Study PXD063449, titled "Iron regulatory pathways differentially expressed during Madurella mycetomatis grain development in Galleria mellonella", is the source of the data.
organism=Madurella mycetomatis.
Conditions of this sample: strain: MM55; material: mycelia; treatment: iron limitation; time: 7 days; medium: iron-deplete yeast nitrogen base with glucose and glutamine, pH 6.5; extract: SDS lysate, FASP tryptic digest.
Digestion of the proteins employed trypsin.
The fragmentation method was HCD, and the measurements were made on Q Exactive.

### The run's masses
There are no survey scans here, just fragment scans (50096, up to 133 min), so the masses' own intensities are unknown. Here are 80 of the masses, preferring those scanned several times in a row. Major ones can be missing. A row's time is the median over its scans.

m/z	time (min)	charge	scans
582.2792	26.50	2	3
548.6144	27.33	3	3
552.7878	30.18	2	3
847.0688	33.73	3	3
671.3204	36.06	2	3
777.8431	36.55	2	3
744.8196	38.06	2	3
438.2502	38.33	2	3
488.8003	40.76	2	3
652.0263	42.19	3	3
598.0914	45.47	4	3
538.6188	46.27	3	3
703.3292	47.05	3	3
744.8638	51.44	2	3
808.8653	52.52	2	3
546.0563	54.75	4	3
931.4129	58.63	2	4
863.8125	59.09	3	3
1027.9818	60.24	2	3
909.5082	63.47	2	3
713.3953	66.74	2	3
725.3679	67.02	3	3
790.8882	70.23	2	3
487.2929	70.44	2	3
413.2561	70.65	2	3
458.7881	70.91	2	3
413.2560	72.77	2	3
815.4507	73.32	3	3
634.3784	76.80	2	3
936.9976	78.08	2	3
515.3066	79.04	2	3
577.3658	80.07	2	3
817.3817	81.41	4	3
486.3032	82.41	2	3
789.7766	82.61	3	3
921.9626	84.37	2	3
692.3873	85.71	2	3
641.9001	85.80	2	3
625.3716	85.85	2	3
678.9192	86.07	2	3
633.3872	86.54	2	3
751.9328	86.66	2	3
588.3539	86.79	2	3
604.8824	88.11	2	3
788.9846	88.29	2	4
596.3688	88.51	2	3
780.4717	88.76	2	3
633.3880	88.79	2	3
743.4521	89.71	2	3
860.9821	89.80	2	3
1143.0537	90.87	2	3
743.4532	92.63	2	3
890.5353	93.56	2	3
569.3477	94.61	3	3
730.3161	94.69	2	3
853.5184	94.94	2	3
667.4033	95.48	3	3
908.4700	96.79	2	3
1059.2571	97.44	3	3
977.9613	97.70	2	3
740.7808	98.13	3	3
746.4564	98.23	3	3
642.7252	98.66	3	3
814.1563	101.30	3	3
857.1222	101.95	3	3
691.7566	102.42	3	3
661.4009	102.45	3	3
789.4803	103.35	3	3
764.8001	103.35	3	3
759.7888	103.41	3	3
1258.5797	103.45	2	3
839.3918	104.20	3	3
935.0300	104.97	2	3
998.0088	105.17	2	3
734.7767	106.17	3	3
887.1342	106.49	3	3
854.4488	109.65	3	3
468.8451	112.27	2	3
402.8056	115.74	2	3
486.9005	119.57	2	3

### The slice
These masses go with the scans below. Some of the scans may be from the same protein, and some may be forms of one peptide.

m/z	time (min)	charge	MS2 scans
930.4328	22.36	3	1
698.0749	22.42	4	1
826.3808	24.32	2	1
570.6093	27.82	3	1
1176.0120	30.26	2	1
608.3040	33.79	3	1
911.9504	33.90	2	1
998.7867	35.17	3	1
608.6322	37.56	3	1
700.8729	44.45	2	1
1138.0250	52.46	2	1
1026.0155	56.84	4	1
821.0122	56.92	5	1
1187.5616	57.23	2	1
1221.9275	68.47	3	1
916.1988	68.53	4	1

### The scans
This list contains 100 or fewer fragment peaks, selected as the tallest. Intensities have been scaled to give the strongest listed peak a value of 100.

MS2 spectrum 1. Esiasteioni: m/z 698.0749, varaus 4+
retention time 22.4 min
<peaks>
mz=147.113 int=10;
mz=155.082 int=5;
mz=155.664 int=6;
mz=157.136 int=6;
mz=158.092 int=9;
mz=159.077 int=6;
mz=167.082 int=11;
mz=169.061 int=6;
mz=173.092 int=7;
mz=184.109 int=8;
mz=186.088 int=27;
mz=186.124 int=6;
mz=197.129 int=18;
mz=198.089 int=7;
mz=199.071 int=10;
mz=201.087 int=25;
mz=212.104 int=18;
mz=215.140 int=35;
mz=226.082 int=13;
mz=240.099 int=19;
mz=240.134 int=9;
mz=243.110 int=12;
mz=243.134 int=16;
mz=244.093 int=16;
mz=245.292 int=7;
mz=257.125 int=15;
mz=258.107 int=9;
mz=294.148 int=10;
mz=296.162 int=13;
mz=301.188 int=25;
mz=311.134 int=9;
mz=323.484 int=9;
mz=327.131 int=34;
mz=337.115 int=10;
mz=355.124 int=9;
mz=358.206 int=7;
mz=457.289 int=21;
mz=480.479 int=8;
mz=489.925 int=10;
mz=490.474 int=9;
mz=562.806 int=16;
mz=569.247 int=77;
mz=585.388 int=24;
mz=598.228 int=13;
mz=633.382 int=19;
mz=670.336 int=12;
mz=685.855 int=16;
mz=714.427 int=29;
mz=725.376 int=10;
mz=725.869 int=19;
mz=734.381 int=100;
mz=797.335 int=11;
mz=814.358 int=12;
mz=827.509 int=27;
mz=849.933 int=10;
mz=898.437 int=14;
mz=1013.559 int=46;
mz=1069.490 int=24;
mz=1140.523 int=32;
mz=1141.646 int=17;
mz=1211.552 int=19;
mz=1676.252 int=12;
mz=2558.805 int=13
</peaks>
Best candidate: ELAEQNEYDTEPNDQGEIEKRPGK
Posterior probability: 0.99
Peaks accounted for: y(1) (147.113) | int(PG) (155.082) | int(QG-CO) (158.092) | int(AE-CO) (173.092) | int(PN-CO) (184.109) | int(QG) (186.088) | y(2)-H2O (186.124) | int(AE) (201.087) | int(PN) (212.104) | a(2) (215.140) | int(NE-H2O) (226.082) | int(EQ-H2O) (240.099) | int(QN) (243.110) | b(2) (243.134) | int(NE) (244.093) | int(EQ) (258.107) | b(3)-H2O (296.162) | y(3) (301.188) | int(PND) (327.131) | y(4) (457.289) | y(13)+++ (489.925) | y(10)-NH3++ (562.806) | y(5) (585.388) | y(12)++ (685.855) | y(6) (714.427) | y(13)-H2O++ (725.376) | y(13)-NH3++ (725.869) | y(13)++ (734.381) | b(7)-NH3 (797.335) | b(7) (814.358) | y(7) (827.509) | y(16)-NH3++ (898.437) | y(10) (1141.646)

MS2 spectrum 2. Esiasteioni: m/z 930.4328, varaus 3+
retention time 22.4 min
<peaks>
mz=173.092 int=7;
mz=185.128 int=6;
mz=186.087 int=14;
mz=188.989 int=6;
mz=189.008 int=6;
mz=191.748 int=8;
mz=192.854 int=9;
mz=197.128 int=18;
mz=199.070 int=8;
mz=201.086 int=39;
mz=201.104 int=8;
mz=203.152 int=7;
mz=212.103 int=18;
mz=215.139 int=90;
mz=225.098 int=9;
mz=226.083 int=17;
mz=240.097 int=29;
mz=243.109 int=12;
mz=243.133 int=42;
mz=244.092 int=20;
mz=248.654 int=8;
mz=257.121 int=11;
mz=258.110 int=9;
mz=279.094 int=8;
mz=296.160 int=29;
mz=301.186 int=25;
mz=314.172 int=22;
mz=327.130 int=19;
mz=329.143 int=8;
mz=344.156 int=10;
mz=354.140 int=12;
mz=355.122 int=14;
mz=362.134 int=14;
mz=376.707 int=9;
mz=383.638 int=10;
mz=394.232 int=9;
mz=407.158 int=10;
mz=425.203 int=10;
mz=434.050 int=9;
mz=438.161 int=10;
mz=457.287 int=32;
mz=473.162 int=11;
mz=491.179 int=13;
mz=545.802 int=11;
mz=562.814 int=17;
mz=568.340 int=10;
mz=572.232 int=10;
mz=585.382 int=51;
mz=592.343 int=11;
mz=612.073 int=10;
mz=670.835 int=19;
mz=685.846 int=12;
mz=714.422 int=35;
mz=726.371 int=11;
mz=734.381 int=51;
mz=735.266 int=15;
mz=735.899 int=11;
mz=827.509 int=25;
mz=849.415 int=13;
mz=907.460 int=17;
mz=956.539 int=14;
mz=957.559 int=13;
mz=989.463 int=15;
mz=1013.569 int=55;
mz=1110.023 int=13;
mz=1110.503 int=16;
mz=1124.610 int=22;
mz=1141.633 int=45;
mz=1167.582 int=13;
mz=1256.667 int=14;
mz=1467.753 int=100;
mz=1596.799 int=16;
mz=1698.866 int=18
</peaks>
The same neutral mass as scan 1, at another charge and at about the same time. Shared peaks include that scan's y(3), y(4), y(5), y(6), y(7), y(10), y(12)++ and y(13)++.
Best candidate: ELAEQNEYDTEPNDQGEIEKRPGK
Posterior probability: 0.99
Peaks accounted for: int(AE-CO) (173.092) | int(LA) (185.128) | int(QG) (186.087) | int(AE) (201.086) | int(PN) (212.103) | a(2) (215.139) | int(NE-H2O) (226.083) | int(EQ-H2O) (240.097) | int(QN) (243.109) | b(2) (243.133) | int(NE) (244.092) | int(EQ) (258.110) | b(3)-H2O (296.160) | y(3) (301.186) | b(3) (314.172) | int(PND) (327.130) | int(AEQ) (329.143) | int(NEY) (407.158) | b(4)-H2O (425.203) | y(4) (457.287) | y(10)-NH3++ (562.814) | y(5) (585.382) | y(12)++ (685.846) | y(6) (714.422) | y(13)++ (734.381) | y(7) (827.509) | y(15)++ (849.415) | y(8) (956.539) | y(9) (1013.569) | y(19)++ (1110.023) | y(10)-NH3 (1124.610) | y(10) (1141.633) | y(11) (1256.667) | y(13) (1467.753) | y(14) (1596.799)

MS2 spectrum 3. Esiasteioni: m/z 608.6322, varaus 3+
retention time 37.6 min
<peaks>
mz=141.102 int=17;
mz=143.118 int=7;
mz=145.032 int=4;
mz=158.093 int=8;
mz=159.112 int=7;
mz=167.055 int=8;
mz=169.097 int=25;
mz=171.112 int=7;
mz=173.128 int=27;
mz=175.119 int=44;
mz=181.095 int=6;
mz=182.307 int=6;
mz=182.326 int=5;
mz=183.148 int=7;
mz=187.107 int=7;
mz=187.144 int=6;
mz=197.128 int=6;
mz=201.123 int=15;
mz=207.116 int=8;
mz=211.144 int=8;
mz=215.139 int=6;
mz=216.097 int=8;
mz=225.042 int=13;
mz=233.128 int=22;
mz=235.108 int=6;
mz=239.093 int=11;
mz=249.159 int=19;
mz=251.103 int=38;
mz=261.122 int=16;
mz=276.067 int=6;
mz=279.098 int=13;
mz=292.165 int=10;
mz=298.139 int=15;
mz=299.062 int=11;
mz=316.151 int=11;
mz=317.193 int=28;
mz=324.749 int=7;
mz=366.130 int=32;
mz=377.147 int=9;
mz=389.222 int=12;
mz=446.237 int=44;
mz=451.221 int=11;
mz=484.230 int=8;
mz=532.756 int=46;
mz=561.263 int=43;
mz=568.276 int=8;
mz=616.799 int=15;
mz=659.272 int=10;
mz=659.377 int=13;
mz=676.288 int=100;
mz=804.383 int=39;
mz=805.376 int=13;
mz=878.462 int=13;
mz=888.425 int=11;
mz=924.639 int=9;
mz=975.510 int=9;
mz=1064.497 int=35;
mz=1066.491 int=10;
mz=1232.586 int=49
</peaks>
Best candidate: LSDYLPAPYKN(+0.98)DEAAR
Posterior probability: 0.99
Peaks accounted for: int(PA-CO) (141.102) | y(1)-NH3 (158.093) | int(PA) (169.097) | a(2) (173.128) | y(1) (175.119) | int(LP-CO) (183.148) | b(2) (201.123) | int(LP) (211.144) | int(PY-CO) (233.128) | int(DY-CO) (251.103) | int(PY) (261.122) | int(DY) (279.098) | int(YK) (292.165) | b(3)-H2O (298.139) | b(3) (316.151) | y(3) (317.193) | int(SDY) (366.130) | int(PYK) (389.222) | y(4) (446.237) | y(8)++ (484.230) | y(9)++ (532.756) | y(5) (561.263) | y(10)++ (568.276) | y(11)++ (616.799) | y(6)-NH3 (659.272) | y(6) (676.288) | y(7) (804.383) | y(9) (1064.497) | y(11) (1232.586)

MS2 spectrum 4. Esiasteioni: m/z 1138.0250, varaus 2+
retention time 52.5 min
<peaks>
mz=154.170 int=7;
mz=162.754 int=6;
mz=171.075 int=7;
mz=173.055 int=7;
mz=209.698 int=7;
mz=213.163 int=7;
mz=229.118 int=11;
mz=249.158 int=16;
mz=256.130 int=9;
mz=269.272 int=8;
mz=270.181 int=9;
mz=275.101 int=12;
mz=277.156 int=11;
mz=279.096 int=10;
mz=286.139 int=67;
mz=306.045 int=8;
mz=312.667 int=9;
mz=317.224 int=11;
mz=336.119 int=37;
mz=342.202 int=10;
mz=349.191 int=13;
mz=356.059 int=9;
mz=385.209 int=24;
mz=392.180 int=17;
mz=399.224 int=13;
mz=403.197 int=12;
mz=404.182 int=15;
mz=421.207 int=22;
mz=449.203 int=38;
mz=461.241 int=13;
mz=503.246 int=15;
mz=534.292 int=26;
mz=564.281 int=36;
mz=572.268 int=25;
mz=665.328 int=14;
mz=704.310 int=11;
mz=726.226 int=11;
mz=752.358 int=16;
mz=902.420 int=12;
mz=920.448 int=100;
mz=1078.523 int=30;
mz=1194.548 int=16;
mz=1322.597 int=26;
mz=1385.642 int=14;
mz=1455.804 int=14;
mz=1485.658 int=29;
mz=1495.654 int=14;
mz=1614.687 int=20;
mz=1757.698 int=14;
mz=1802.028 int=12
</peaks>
Best candidate: LYDGLVEYEDGTPASTSQMAK
Posterior probability: 0.99
Peaks accounted for: int(DG) (173.055) | int(VE) (229.118) | a(2) (249.158) | int(GTP) (256.130) | int(GLV) (270.181) | b(2) (277.156) | int(YD) (279.096) | int(DGL) (286.139) | int(YDG) (336.119) | int(LVE) (342.202) | y(3) (349.191) | int(DGLV) (385.209) | b(3) (392.180) | int(GLVE) (399.224) | a(4) (421.207) | b(4) (449.203) | y(5) (564.281) | int(PASTSQ) (572.268) | y(6) (665.328) | y(7) (752.358) | y(9) (920.448) | y(11) (1078.523) | y(13) (1322.597) | y(14) (1485.658) | y(15) (1614.687)

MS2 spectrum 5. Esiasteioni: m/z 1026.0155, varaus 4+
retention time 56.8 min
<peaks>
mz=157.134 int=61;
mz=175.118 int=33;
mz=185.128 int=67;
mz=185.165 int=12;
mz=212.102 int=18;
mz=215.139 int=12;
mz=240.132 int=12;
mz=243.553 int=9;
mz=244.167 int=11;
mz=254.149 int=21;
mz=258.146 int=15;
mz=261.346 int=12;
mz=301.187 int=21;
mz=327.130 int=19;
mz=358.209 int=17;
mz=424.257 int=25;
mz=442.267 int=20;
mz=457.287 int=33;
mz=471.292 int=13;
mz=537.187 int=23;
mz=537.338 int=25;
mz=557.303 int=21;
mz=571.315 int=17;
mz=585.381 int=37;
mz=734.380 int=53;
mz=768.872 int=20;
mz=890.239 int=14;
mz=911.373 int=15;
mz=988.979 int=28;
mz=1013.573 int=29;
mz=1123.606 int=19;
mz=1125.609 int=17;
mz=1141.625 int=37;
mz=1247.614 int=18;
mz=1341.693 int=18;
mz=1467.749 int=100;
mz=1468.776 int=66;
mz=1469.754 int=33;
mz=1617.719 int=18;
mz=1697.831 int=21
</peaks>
Best candidate: ALVGTILTVDEAKELAEQNEYDTEPNDQGEIEKRPGK selected as M+1
Posterior probability: 0.90
Peaks accounted for: a(2) (157.134) | b(2) (185.128) | int(PN) (212.102) | int(TI) (215.139) | int(KE-H2O) (240.132) | int(KE) (258.146) | y(3) (301.187) | int(PND) (327.130) | b(5)-H2O (424.257) | b(5) (442.267) | y(4) (457.287) | b(6)-H2O (537.338) | y(10)++ (571.315) | y(5) (585.381) | y(13)++ (734.380) | y(9) (1013.573) | y(10)-H2O (1123.606) | y(10) (1141.625) | y(13) (1467.749) | y(15) (1697.831)

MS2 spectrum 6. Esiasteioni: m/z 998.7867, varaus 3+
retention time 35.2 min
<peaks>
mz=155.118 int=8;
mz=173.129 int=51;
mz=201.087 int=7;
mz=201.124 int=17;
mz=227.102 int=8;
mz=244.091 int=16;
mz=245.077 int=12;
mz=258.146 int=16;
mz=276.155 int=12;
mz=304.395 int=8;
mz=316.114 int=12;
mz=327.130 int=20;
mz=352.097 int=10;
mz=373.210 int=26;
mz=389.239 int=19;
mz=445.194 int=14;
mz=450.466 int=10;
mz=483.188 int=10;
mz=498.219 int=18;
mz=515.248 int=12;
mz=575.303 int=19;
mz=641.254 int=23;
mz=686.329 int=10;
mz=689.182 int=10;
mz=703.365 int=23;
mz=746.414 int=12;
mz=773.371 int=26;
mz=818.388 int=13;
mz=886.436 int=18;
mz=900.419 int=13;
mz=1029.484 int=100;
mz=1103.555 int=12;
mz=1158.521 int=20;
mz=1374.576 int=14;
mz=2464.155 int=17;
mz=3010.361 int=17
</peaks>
Best candidate: TVDEAKELAEQNEYDTEPNDQGEIEK
Posterior probability: 0.90
Peaks accounted for: a(2) (173.129) | int(EA) (201.087) | b(2) (201.124) | int(EP) (227.102) | int(NE) (244.091) | int(DE) (245.077) | y(2)-H2O (258.146) | y(2) (276.155) | int(DEA) (316.114) | int(PND) (327.130) | y(3) (389.239) | b(4) (445.194) | b(5)-H2O (498.219) | y(9)++ (515.248) | y(5) (575.303) | int(PNDQGE) (641.254) | y(6)-NH3 (686.329) | y(6) (703.365) | b(7) (773.371) | y(7) (818.388) | b(8) (886.436) | y(9) (1029.484) | y(10) (1158.521) | y(12) (1374.576)

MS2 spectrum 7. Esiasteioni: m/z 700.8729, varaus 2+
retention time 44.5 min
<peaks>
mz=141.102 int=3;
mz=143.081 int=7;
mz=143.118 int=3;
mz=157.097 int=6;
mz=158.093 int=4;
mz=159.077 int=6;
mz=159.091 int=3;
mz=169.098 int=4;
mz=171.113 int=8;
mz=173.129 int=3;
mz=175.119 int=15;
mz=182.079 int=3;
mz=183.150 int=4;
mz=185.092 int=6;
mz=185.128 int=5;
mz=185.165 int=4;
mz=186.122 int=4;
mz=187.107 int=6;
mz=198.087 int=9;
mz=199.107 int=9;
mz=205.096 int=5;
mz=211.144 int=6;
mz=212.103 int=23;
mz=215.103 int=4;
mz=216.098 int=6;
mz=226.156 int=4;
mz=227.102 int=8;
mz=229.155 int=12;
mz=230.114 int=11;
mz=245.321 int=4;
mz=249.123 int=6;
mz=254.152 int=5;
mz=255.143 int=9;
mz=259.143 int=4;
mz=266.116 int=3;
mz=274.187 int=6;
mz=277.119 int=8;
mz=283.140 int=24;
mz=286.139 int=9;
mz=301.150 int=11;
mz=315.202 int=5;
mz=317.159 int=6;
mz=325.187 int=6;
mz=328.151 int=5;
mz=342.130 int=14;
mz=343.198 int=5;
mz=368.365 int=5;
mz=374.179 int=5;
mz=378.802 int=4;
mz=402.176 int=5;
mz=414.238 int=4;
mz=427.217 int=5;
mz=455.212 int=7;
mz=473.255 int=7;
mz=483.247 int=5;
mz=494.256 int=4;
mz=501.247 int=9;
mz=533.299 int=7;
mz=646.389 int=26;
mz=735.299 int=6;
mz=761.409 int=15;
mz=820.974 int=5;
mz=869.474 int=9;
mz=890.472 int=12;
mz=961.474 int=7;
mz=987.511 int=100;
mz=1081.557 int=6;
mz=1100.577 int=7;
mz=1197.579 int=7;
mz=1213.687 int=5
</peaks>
Best candidate: AASALPEDLVASTR
Posterior probability: 0.99
Peaks accounted for: b(2) (143.081) | int(VA-CO) (143.118) | y(1)-NH3 (158.093) | int(AS) (159.077) | int(VA) (171.113) | y(1) (175.119) | int(LP-CO) (183.150) | int(AL) (185.128) | int(PE-CO) (199.107) | int(LP) (211.144) | b(3)-H2O (212.103) | int(PE) (227.102) | b(3) (230.114) | y(2)-NH3 (259.143) | b(4)-H2O (283.140) | b(4) (301.150) | int(PED) (342.130) | int(ASAL) (343.198) | b(5) (414.238) | int(LPED) (455.212) | y(9)++ (494.256) | y(5) (533.299) | y(6) (646.389) | y(7) (761.409) | y(8) (890.472) | y(9) (987.511) | y(10) (1100.577)

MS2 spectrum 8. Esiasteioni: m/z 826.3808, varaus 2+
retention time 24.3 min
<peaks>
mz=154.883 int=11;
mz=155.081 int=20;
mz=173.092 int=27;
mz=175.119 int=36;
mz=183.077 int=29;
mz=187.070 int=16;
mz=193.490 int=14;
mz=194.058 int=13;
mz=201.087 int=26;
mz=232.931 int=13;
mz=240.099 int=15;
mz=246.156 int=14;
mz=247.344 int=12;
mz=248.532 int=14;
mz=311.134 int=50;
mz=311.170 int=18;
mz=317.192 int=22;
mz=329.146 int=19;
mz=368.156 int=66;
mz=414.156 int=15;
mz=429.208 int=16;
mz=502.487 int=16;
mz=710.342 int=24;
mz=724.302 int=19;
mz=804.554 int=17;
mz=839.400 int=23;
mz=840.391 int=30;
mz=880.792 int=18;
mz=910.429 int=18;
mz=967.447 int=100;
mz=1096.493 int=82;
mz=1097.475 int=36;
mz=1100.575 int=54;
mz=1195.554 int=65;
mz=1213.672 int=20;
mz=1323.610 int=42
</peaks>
Best candidate: EAQGAVEGAEYTEAAR
Posterior probability: 0.99
Peaks accounted for: a(2) (173.092) | y(1) (175.119) | b(2)-H2O (183.077) | int(EG) (187.070) | b(2) (201.087) | y(2) (246.156) | b(3)-H2O (311.134) | y(3) (317.192) | b(3) (329.146) | b(4)-H2O (368.156) | y(4)-NH3 (429.208) | y(6) (710.342) | y(7) (839.400) | y(8) (910.429) | y(9) (967.447) | y(10) (1096.493) | y(11) (1195.554) | y(13) (1323.610)

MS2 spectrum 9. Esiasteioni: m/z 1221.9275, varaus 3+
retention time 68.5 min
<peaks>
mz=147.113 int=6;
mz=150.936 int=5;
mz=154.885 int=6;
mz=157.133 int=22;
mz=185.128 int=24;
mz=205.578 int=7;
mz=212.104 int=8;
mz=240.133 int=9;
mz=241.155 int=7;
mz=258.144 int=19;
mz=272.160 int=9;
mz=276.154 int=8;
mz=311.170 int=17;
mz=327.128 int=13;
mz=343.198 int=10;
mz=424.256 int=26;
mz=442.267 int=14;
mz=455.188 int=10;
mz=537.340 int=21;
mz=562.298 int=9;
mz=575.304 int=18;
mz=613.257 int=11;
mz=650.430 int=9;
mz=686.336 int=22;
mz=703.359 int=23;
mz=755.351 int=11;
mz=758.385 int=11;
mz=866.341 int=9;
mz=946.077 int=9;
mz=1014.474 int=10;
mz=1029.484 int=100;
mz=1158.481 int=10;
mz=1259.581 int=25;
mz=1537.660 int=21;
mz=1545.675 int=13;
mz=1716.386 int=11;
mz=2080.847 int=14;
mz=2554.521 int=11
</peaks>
Best candidate: ALVGTILTVDEAKELAEQNEYDTEPNDQGEIEK selected as M+2
Posterior probability: 0.90
Peaks accounted for: y(1) (147.113) | a(2) (157.133) | b(2) (185.128) | int(PN) (212.104) | y(2)-H2O (258.144) | int(GTI) (272.160) | y(2) (276.154) | int(PND) (327.128) | b(5)-H2O (424.256) | b(5) (442.267) | int(PNDQ) (455.188) | b(6)-H2O (537.340) | y(5) (575.304) | b(7)-H2O (650.430) | y(6)-NH3 (686.336) | y(6) (703.359) | y(9) (1029.484) | y(11) (1259.581) | y(13) (1537.660) | y(27)-NH3++ (1545.675)

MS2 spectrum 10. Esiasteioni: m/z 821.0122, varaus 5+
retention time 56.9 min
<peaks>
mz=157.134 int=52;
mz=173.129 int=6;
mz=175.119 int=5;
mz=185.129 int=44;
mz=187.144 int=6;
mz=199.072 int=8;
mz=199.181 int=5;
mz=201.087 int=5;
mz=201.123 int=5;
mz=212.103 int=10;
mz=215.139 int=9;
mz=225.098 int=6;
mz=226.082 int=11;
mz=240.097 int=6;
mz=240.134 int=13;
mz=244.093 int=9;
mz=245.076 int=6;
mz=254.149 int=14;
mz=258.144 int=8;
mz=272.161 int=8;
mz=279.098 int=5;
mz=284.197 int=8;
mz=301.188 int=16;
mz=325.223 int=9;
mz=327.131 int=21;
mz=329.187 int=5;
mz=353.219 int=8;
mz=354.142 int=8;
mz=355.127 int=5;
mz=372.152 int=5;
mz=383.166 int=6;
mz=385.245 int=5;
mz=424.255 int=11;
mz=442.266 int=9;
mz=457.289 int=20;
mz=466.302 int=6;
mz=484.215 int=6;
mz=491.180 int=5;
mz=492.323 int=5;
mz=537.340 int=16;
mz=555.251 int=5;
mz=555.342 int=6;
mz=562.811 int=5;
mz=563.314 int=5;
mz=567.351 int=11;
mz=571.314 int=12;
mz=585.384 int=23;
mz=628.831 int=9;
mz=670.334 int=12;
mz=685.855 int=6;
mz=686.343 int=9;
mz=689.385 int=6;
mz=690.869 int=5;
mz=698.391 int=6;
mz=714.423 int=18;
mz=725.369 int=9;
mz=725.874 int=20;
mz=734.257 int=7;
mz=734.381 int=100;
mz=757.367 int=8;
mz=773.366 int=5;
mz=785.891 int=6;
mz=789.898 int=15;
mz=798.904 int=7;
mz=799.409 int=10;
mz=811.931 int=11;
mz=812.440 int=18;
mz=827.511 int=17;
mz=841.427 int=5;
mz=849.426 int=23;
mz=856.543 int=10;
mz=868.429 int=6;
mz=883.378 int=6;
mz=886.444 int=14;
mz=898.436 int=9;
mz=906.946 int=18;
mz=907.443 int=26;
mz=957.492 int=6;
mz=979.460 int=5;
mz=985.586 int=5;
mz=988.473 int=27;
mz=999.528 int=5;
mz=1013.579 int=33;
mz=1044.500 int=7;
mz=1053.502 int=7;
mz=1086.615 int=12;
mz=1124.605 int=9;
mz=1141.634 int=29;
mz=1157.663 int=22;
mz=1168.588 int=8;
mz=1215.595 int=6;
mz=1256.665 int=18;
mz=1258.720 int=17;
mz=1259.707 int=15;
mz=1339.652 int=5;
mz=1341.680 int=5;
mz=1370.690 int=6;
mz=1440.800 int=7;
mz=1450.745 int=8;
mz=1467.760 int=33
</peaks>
Best candidate: ALVGTILTVDEAKELAEQNEYDTEPNDQGEIEKRPGK selected as M+1
Posterior probability: 0.95
Peaks accounted for: a(2) (157.134) | int(TV-CO) (173.129) | b(2) (185.129) | int(TI-CO) (187.144) | int(EA) (201.087) | int(TV) (201.123) | int(PN) (212.103) | int(TI) (215.139) | int(NE-H2O) (226.082) | int(KE-H2O) (240.134) | int(NE) (244.093) | int(DE) (245.076) | int(GTI-H2O) (254.149) | int(KE) (258.144) | int(GTI) (272.161) | int(YD) (279.098) | b(3) (284.197) | y(3) (301.188) | int(PND) (327.131) | int(EQN-H2O) (354.142) | int(EQN) (372.152) | int(GTIL) (385.245) | b(5)-H2O (424.255) | b(5) (442.266) | y(4) (457.289) | b(6)-H2O (537.340) | y(10)-NH3++ (562.811) | y(10)-NH3++ 13C (563.314) | y(5) (585.384) | y(11)++ (628.831) | y(12)++ (685.855) | y(6) (714.423) | y(13)-H2O++ (725.369) | y(13)-NH3++ (725.874) | y(13)++ (734.381) | y(14)-H2O++ (789.898) | y(14)++ (798.904) | y(14)++ 13C (799.409) | y(7) (827.511) | y(15)++ (849.426) | y(16)-NH3++ (898.436) | y(16)++ (906.946) | y(16)++ 13C (907.443) | y(17)-H2O++ (979.460) | y(17)++ (988.473) | y(9) (1013.579) | y(10)-NH3 (1124.605) | y(10) (1141.634) | y(11) (1256.665) | y(12) (1370.690) | b(14) (1440.800) | y(13)-NH3 (1450.745) | y(13) (1467.760)

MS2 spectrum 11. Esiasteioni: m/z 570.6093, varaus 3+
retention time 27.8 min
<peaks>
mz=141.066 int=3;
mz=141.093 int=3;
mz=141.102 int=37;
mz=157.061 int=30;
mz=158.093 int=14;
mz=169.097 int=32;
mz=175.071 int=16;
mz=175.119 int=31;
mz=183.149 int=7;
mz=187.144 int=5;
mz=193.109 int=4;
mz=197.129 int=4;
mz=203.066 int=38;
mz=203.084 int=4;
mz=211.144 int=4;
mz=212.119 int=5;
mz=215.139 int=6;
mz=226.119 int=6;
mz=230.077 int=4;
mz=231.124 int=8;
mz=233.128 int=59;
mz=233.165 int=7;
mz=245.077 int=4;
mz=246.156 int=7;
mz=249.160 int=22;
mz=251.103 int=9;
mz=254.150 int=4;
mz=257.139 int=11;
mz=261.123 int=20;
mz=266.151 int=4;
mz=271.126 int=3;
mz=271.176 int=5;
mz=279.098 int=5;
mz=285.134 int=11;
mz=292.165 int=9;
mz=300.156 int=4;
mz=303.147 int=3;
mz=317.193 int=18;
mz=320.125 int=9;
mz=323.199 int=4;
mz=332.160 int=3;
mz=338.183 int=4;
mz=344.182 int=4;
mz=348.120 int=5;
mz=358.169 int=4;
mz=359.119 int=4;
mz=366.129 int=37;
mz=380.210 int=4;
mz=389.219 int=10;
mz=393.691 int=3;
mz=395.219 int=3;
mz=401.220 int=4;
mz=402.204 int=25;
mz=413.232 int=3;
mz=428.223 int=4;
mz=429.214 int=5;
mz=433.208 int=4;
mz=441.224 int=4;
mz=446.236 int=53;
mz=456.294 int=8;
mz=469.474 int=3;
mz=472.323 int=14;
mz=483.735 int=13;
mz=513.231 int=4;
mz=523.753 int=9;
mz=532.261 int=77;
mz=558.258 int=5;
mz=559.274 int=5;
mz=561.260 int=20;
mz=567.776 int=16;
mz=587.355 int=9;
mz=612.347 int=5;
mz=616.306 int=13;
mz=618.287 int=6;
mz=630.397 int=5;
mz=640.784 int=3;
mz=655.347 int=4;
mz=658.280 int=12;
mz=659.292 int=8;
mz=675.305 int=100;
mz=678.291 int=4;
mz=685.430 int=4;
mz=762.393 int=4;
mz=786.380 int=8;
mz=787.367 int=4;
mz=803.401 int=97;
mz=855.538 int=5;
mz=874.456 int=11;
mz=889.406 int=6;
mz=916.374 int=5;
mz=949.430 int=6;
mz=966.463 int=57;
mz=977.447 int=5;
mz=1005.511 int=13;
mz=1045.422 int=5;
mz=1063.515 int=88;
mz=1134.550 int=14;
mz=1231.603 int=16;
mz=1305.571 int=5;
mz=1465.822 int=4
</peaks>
Relative to scan 3, the neutral mass is about 114.07 Da lighter. The peaks in common include that scan's y(1), y(3), y(4) and y(5).
Best candidate: SDYLPAPYKNDEAAR
Posterior probability: 0.99
Peaks accounted for: int(PA-CO) (141.102) | y(1)-NH3 (158.093) | int(PA) (169.097) | a(2) (175.071) | y(1) (175.119) | int(LP-CO) (183.149) | b(2) (203.066) | int(LP) (211.144) | int(ND) (230.077) | int(PY-CO) (233.128) | int(DE) (245.077) | y(2) (246.156) | int(DY-CO) (251.103) | int(PY) (261.123) | int(PAP) (266.151) | int(DY) (279.098) | int(YK) (292.165) | y(3) (317.193) | int(APY) (332.160) | b(3)-H2O (348.120) | int(KND) (358.169) | int(NDE) (359.119) | b(3) (366.129) | int(PYK) (389.219) | y(7)-NH3++ (393.691) | y(7)++ (402.204) | y(4)-H2O (428.223) | int(PAPY) (429.214) | y(4) (446.236) | y(8)++ (483.735) | y(9)-NH3++ (523.753) | y(9)++ (532.261) | b(5)-H2O (558.258) | y(5) (561.260) | y(10)++ (567.776) | y(11)++ (616.306) | int(PYKND) (618.287) | y(6)-NH3 (658.280) | y(6) (675.305) | y(7)-NH3 (786.380) | y(7) (803.401) | b(8)-H2O (889.406) | y(8)-NH3 (949.430) | y(8) (966.463) | y(9) (1063.515) | y(10) (1134.550) | y(11) (1231.603)

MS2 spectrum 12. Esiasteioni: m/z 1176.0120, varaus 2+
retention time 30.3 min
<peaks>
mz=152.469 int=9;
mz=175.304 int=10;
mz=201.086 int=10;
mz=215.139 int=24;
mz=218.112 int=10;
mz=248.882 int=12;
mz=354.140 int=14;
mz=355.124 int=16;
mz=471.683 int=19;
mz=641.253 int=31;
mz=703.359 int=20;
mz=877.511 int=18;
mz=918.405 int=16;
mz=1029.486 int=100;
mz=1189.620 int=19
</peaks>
Best candidate: ELAEQNEYDTEPNDQGEIEK
Posterior probability: 0.60
Peaks accounted for: int(AE) (201.086) | a(2) (215.139) | int(PNDQGE) (641.253) | y(6) (703.359) | y(9) (1029.486)

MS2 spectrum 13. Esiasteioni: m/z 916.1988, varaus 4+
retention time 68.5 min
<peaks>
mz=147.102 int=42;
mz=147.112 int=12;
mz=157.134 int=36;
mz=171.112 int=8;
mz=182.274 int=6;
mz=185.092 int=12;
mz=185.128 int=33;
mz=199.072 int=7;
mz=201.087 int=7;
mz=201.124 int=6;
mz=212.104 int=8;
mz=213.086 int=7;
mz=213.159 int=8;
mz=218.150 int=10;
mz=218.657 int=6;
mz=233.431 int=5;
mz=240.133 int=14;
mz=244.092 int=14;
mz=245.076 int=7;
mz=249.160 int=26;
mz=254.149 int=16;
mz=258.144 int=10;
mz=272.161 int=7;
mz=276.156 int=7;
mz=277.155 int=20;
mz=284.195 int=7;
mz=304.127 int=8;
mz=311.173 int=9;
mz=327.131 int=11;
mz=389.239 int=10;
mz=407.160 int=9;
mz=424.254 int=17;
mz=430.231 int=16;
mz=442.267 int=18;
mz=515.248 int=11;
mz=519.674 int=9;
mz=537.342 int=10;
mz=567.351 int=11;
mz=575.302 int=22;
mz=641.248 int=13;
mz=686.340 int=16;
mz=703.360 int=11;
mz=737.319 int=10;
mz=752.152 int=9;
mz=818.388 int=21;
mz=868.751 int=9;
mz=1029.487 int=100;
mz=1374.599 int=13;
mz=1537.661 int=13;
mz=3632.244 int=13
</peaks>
Compared with scan 6, the neutral mass is about 667.43 Da heavier. Shared peaks include scan 6's y(2), y(3), y(5), y(6), y(7), y(9), y(9)++ and y(12).
Best candidate: ALVGTILTVDEAKELAEQNEYDTEPNDQGEIEK
Posterior probability: 0.90
Peaks accounted for: y(1) (147.112) | a(2) (157.134) | b(2) (185.128) | int(EA) (201.087) | int(TV) (201.124) | int(PN) (212.104) | int(LV) (213.159) | int(NE) (244.092) | int(DE) (245.076) | int(GTI-H2O) (254.149) | y(2)-H2O (258.144) | int(GTI) (272.161) | y(2) (276.156) | b(3) (284.195) | int(PND) (327.131) | y(3) (389.239) | b(5)-H2O (424.254) | b(5) (442.267) | y(9)++ (515.248) | b(6)-H2O (537.342) | y(5) (575.302) | int(PNDQGE) (641.248) | y(6)-NH3 (686.340) | y(6) (703.360) | y(7) (818.388) | y(9) (1029.487) | y(12) (1374.599) | y(13) (1537.661)

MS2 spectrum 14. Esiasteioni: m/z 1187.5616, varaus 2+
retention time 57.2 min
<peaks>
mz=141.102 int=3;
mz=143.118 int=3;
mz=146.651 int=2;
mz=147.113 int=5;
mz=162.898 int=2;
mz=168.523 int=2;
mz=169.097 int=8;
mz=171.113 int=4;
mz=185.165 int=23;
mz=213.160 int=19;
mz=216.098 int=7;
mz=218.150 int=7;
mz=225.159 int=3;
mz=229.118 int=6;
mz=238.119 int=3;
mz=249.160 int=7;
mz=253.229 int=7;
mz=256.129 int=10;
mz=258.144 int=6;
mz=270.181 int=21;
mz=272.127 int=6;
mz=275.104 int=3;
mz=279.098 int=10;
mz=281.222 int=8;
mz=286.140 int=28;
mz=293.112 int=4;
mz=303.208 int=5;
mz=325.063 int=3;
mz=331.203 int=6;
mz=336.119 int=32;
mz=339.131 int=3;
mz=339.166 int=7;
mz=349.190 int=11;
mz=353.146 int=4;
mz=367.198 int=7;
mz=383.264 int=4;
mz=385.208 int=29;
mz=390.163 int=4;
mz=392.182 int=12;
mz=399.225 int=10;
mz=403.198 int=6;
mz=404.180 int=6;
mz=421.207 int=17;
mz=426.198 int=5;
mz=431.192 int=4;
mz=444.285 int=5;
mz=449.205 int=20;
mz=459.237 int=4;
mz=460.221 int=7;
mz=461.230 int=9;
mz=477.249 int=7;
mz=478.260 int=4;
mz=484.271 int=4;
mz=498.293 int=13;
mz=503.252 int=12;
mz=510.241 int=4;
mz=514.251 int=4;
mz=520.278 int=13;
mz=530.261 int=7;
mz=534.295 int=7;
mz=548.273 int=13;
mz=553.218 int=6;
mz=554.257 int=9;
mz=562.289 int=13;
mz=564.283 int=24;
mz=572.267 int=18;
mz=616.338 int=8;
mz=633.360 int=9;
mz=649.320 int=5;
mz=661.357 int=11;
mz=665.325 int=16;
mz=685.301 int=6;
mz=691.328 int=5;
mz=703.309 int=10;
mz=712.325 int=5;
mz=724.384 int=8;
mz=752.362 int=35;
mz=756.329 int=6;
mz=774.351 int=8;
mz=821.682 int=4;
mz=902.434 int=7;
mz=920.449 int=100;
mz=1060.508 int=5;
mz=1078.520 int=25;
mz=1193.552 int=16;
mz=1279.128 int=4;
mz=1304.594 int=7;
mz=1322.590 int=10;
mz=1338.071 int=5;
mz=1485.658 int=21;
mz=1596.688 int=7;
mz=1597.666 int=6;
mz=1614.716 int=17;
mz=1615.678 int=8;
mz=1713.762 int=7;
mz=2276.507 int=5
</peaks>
Compared with scan 4, the neutral mass is about 99.07 Da heavier. The peaks in common include that scan's y(5), y(6), y(7), y(9), y(11), y(13), y(14) and y(15). Moved by the same mass: that scan's b(4) to 548.273 (b(5) here).
Best candidate: VLYDGLVEYEDGTPASTSQMAK
Posterior probability: 0.99
Peaks accounted for: int(PA-CO) (141.102) | int(GL-CO) (143.118) | y(1) (147.113) | int(PA) (169.097) | int(GL) (171.113) | a(2) (185.165) | b(2) (213.160) | int(SQ) (216.098) | y(2) (218.150) | int(VE) (229.118) | int(GTP-H2O) (238.119) | int(GTP) (256.129) | int(GLV) (270.181) | int(EY-H2O) (275.104) | int(YD) (279.098) | int(DGL) (286.140) | int(EY) (293.112) | int(YDG) (336.119) | y(3) (349.190) | int(DGLV) (385.208) | int(LYD) (392.182) | int(GLVE) (399.225) | int(STSQ) (404.180) | int(LYDG) (449.205) | y(4)-H2O (459.237) | y(4)-NH3 (460.221) | y(4) (477.249) | a(5) (520.278) | b(5)-H2O (530.261) | b(5) (548.273) | y(5) (564.283) | int(PASTSQ) (572.267) | a(6) (633.360) | b(6) (661.357) | y(6) (665.325) | y(7) (752.362) | y(9)-H2O (902.434) | y(9) (920.449) | y(11)-H2O (1060.508) | y(11) (1078.520) | y(12) (1193.552) | y(13)-H2O (1304.594) | y(13) (1322.590) | y(14) (1485.658) | y(15)-H2O (1596.688) | y(15)-NH3 (1597.666) | y(15) (1614.716) | y(16) (1713.762)

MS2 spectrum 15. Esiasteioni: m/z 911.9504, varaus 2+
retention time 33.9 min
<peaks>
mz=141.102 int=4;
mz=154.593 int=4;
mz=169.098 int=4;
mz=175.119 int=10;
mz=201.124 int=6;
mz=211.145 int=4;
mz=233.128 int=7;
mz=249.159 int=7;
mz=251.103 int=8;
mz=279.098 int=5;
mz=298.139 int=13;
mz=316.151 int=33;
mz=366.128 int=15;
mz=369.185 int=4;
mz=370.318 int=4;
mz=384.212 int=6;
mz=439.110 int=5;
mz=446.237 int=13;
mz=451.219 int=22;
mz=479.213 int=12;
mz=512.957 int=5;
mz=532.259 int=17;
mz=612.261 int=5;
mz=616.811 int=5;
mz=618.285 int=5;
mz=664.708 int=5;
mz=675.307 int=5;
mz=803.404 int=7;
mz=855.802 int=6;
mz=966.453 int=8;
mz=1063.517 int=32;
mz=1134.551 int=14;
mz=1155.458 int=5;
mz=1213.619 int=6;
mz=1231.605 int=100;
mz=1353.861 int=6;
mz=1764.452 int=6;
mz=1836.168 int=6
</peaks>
Relative to scan 3, the neutral mass is about 0.99 Da lighter. Recurring here: scan 3's b(2), b(3), y(1) and y(4). Shifted by that mass, divided by the ion's charge: that scan's y(6) to 675.307, y(7) to 803.404, y(9) to 1063.517, y(9)++ to 532.259, y(11) to 1231.605.
Best candidate: LSDYLPAPYKNDEAAR
Posterior probability: 0.99
Peaks accounted for: int(PA-CO) (141.102) | int(PA) (169.098) | y(1) (175.119) | b(2) (201.124) | int(LP) (211.145) | int(DY-CO) (251.103) | int(DY) (279.098) | b(3)-H2O (298.139) | b(3) (316.151) | int(SDY) (366.128) | y(4) (446.237) | a(4) (451.219) | b(4) (479.213) | y(9)++ (532.259) | int(PYKND) (618.285) | y(6) (675.307) | y(7) (803.404) | y(8) (966.453) | y(9) (1063.517) | y(10) (1134.551) | y(11) (1231.605)

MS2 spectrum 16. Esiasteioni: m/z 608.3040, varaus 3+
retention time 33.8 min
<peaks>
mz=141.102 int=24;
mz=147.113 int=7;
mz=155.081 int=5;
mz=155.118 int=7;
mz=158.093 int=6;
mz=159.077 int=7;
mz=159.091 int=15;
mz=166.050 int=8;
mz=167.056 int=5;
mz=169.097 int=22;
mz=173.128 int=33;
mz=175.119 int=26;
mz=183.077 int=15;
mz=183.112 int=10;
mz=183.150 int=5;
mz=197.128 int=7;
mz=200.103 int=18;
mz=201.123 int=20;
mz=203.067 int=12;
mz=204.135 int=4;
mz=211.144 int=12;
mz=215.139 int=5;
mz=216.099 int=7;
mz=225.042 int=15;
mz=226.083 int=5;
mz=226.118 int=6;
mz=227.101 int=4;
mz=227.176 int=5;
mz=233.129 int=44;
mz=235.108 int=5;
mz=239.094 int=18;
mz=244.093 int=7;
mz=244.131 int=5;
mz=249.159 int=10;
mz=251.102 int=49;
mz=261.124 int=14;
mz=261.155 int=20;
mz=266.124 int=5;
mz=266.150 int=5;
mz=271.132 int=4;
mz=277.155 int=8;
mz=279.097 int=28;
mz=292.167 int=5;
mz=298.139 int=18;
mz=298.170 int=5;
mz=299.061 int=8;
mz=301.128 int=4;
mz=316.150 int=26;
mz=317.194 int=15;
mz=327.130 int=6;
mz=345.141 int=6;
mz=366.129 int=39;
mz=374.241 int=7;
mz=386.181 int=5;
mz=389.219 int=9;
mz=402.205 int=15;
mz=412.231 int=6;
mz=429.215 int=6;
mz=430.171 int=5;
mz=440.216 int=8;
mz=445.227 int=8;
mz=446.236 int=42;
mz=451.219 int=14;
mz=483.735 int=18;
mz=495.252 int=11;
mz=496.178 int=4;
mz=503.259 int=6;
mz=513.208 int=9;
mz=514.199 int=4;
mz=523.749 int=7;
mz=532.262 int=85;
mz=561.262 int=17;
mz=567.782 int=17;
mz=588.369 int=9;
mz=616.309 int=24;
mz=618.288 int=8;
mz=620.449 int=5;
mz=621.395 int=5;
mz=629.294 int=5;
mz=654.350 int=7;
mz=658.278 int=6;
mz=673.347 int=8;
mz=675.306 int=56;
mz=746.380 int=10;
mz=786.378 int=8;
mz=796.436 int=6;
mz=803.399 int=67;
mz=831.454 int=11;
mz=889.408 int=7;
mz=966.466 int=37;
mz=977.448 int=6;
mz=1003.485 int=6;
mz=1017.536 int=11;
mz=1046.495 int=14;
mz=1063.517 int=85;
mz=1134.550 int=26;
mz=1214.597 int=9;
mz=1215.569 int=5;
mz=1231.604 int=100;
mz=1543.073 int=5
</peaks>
Same neutral mass as scan 15, in a different charge state and at about the same time. Shared peaks include scan 15's y(4), y(6), y(7), y(8), y(9), y(9)++, y(10) and y(11).
Best candidate: LSDYLPAPYKNDEAAR
Posterior probability: 0.99
Peaks accounted for: int(PA-CO) (141.102) | y(1)-NH3 (158.093) | int(PA) (169.097) | a(2) (173.128) | y(1) (175.119) | b(2)-H2O (183.112) | int(LP-CO) (183.150) | b(2) (201.123) | int(SD) (203.067) | int(LP) (211.144) | int(PY-CO) (233.129) | int(YL-CO) (249.159) | int(DY-CO) (251.102) | int(PY) (261.124) | int(PAP) (266.150) | int(YL) (277.155) | int(DY) (279.097) | int(YK) (292.167) | b(3)-H2O (298.139) | b(3) (316.150) | y(3) (317.194) | int(SDY) (366.129) | int(PYK) (389.219) | y(7)++ (402.205) | y(4)-NH3 (429.215) | y(4) (446.236) | y(8)++ (483.735) | y(13)+++ (503.259) | y(9)-NH3++ (523.749) | y(9)++ (532.262) | y(5) (561.262) | y(10)++ (567.782) | y(11)++ (616.309) | int(PYKND) (618.288) | y(6)-NH3 (658.278) | y(6) (675.306) | y(7)-NH3 (786.378) | y(7) (803.399) | y(8) (966.466) | y(9)-NH3 (1046.495) | y(9) (1063.517) | y(10) (1134.550) | y(11) (1231.604)

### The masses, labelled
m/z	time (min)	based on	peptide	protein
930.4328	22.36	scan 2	ELAEQNEYDTEPNDQGEIEKRPGK	quinol--cytochrome-c reductase (A0A175W7Q4)
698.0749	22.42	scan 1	ELAEQNEYDTEPNDQGEIEKRPGK	quinol--cytochrome-c reductase (A0A175W7Q4)
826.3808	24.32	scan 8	EAQGAVEGAEYTEAAR	E3 ubiquitin-protein ligase (A0A175W5C6)
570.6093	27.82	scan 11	SDYLPAPYKNDEAAR	quinol--cytochrome-c reductase (A0A175W7Q4)
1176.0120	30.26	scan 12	ELAEQNEYDTEPNDQGEIEK (uncertain)	quinol--cytochrome-c reductase (A0A175W7Q4), if the peptide is right
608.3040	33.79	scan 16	LSDYLPAPYKNDEAAR	quinol--cytochrome-c reductase (A0A175W7Q4)
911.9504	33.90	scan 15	LSDYLPAPYKNDEAAR	quinol--cytochrome-c reductase (A0A175W7Q4)
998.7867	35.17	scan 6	TVDEAKELAEQNEYDTEPNDQGEIEK	quinol--cytochrome-c reductase (A0A175W7Q4)
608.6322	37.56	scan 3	LSDYLPAPYKN(+0.98)DEAAR	quinol--cytochrome-c reductase (A0A175W7Q4)
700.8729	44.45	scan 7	AASALPEDLVASTR	E3 ubiquitin-protein ligase (A0A175W5C6)
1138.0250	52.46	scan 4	LYDGLVEYEDGTPASTSQMAK	quinol--cytochrome-c reductase (A0A175W7Q4)
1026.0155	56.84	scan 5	ALVGTILTVDEAKELAEQNEYDTEPNDQGEIEKRPGK selected as M+1	quinol--cytochrome-c reductase (A0A175W7Q4)
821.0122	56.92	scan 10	ALVGTILTVDEAKELAEQNEYDTEPNDQGEIEKRPGK selected as M+1	quinol--cytochrome-c reductase (A0A175W7Q4)
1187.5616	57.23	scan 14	VLYDGLVEYEDGTPASTSQMAK	quinol--cytochrome-c reductase (A0A175W7Q4)
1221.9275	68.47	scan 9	ALVGTILTVDEAKELAEQNEYDTEPNDQGEIEK selected as M+2	quinol--cytochrome-c reductase (A0A175W7Q4)
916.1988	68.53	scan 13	ALVGTILTVDEAKELAEQNEYDTEPNDQGEIEK	quinol--cytochrome-c reductase (A0A175W7Q4)

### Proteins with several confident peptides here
- Scans 1, 2, 3, 4, 5, 6, 9, 10, 11, 13, 14, 15 and 16: 8 peptides of quinol--cytochrome-c reductase (MMYC01_202821, A0A175W7Q4). These scans cover residues 124-176 and 238-259 of its 322 residues. Scan 12 may belong here too.
- Scans 7 and 8: 2 peptides of E3 ubiquitin-protein ligase (MMYC01_201810, A0A175W5C6). These scans cover residues 70-85 and 170-183 of its 2144 residues.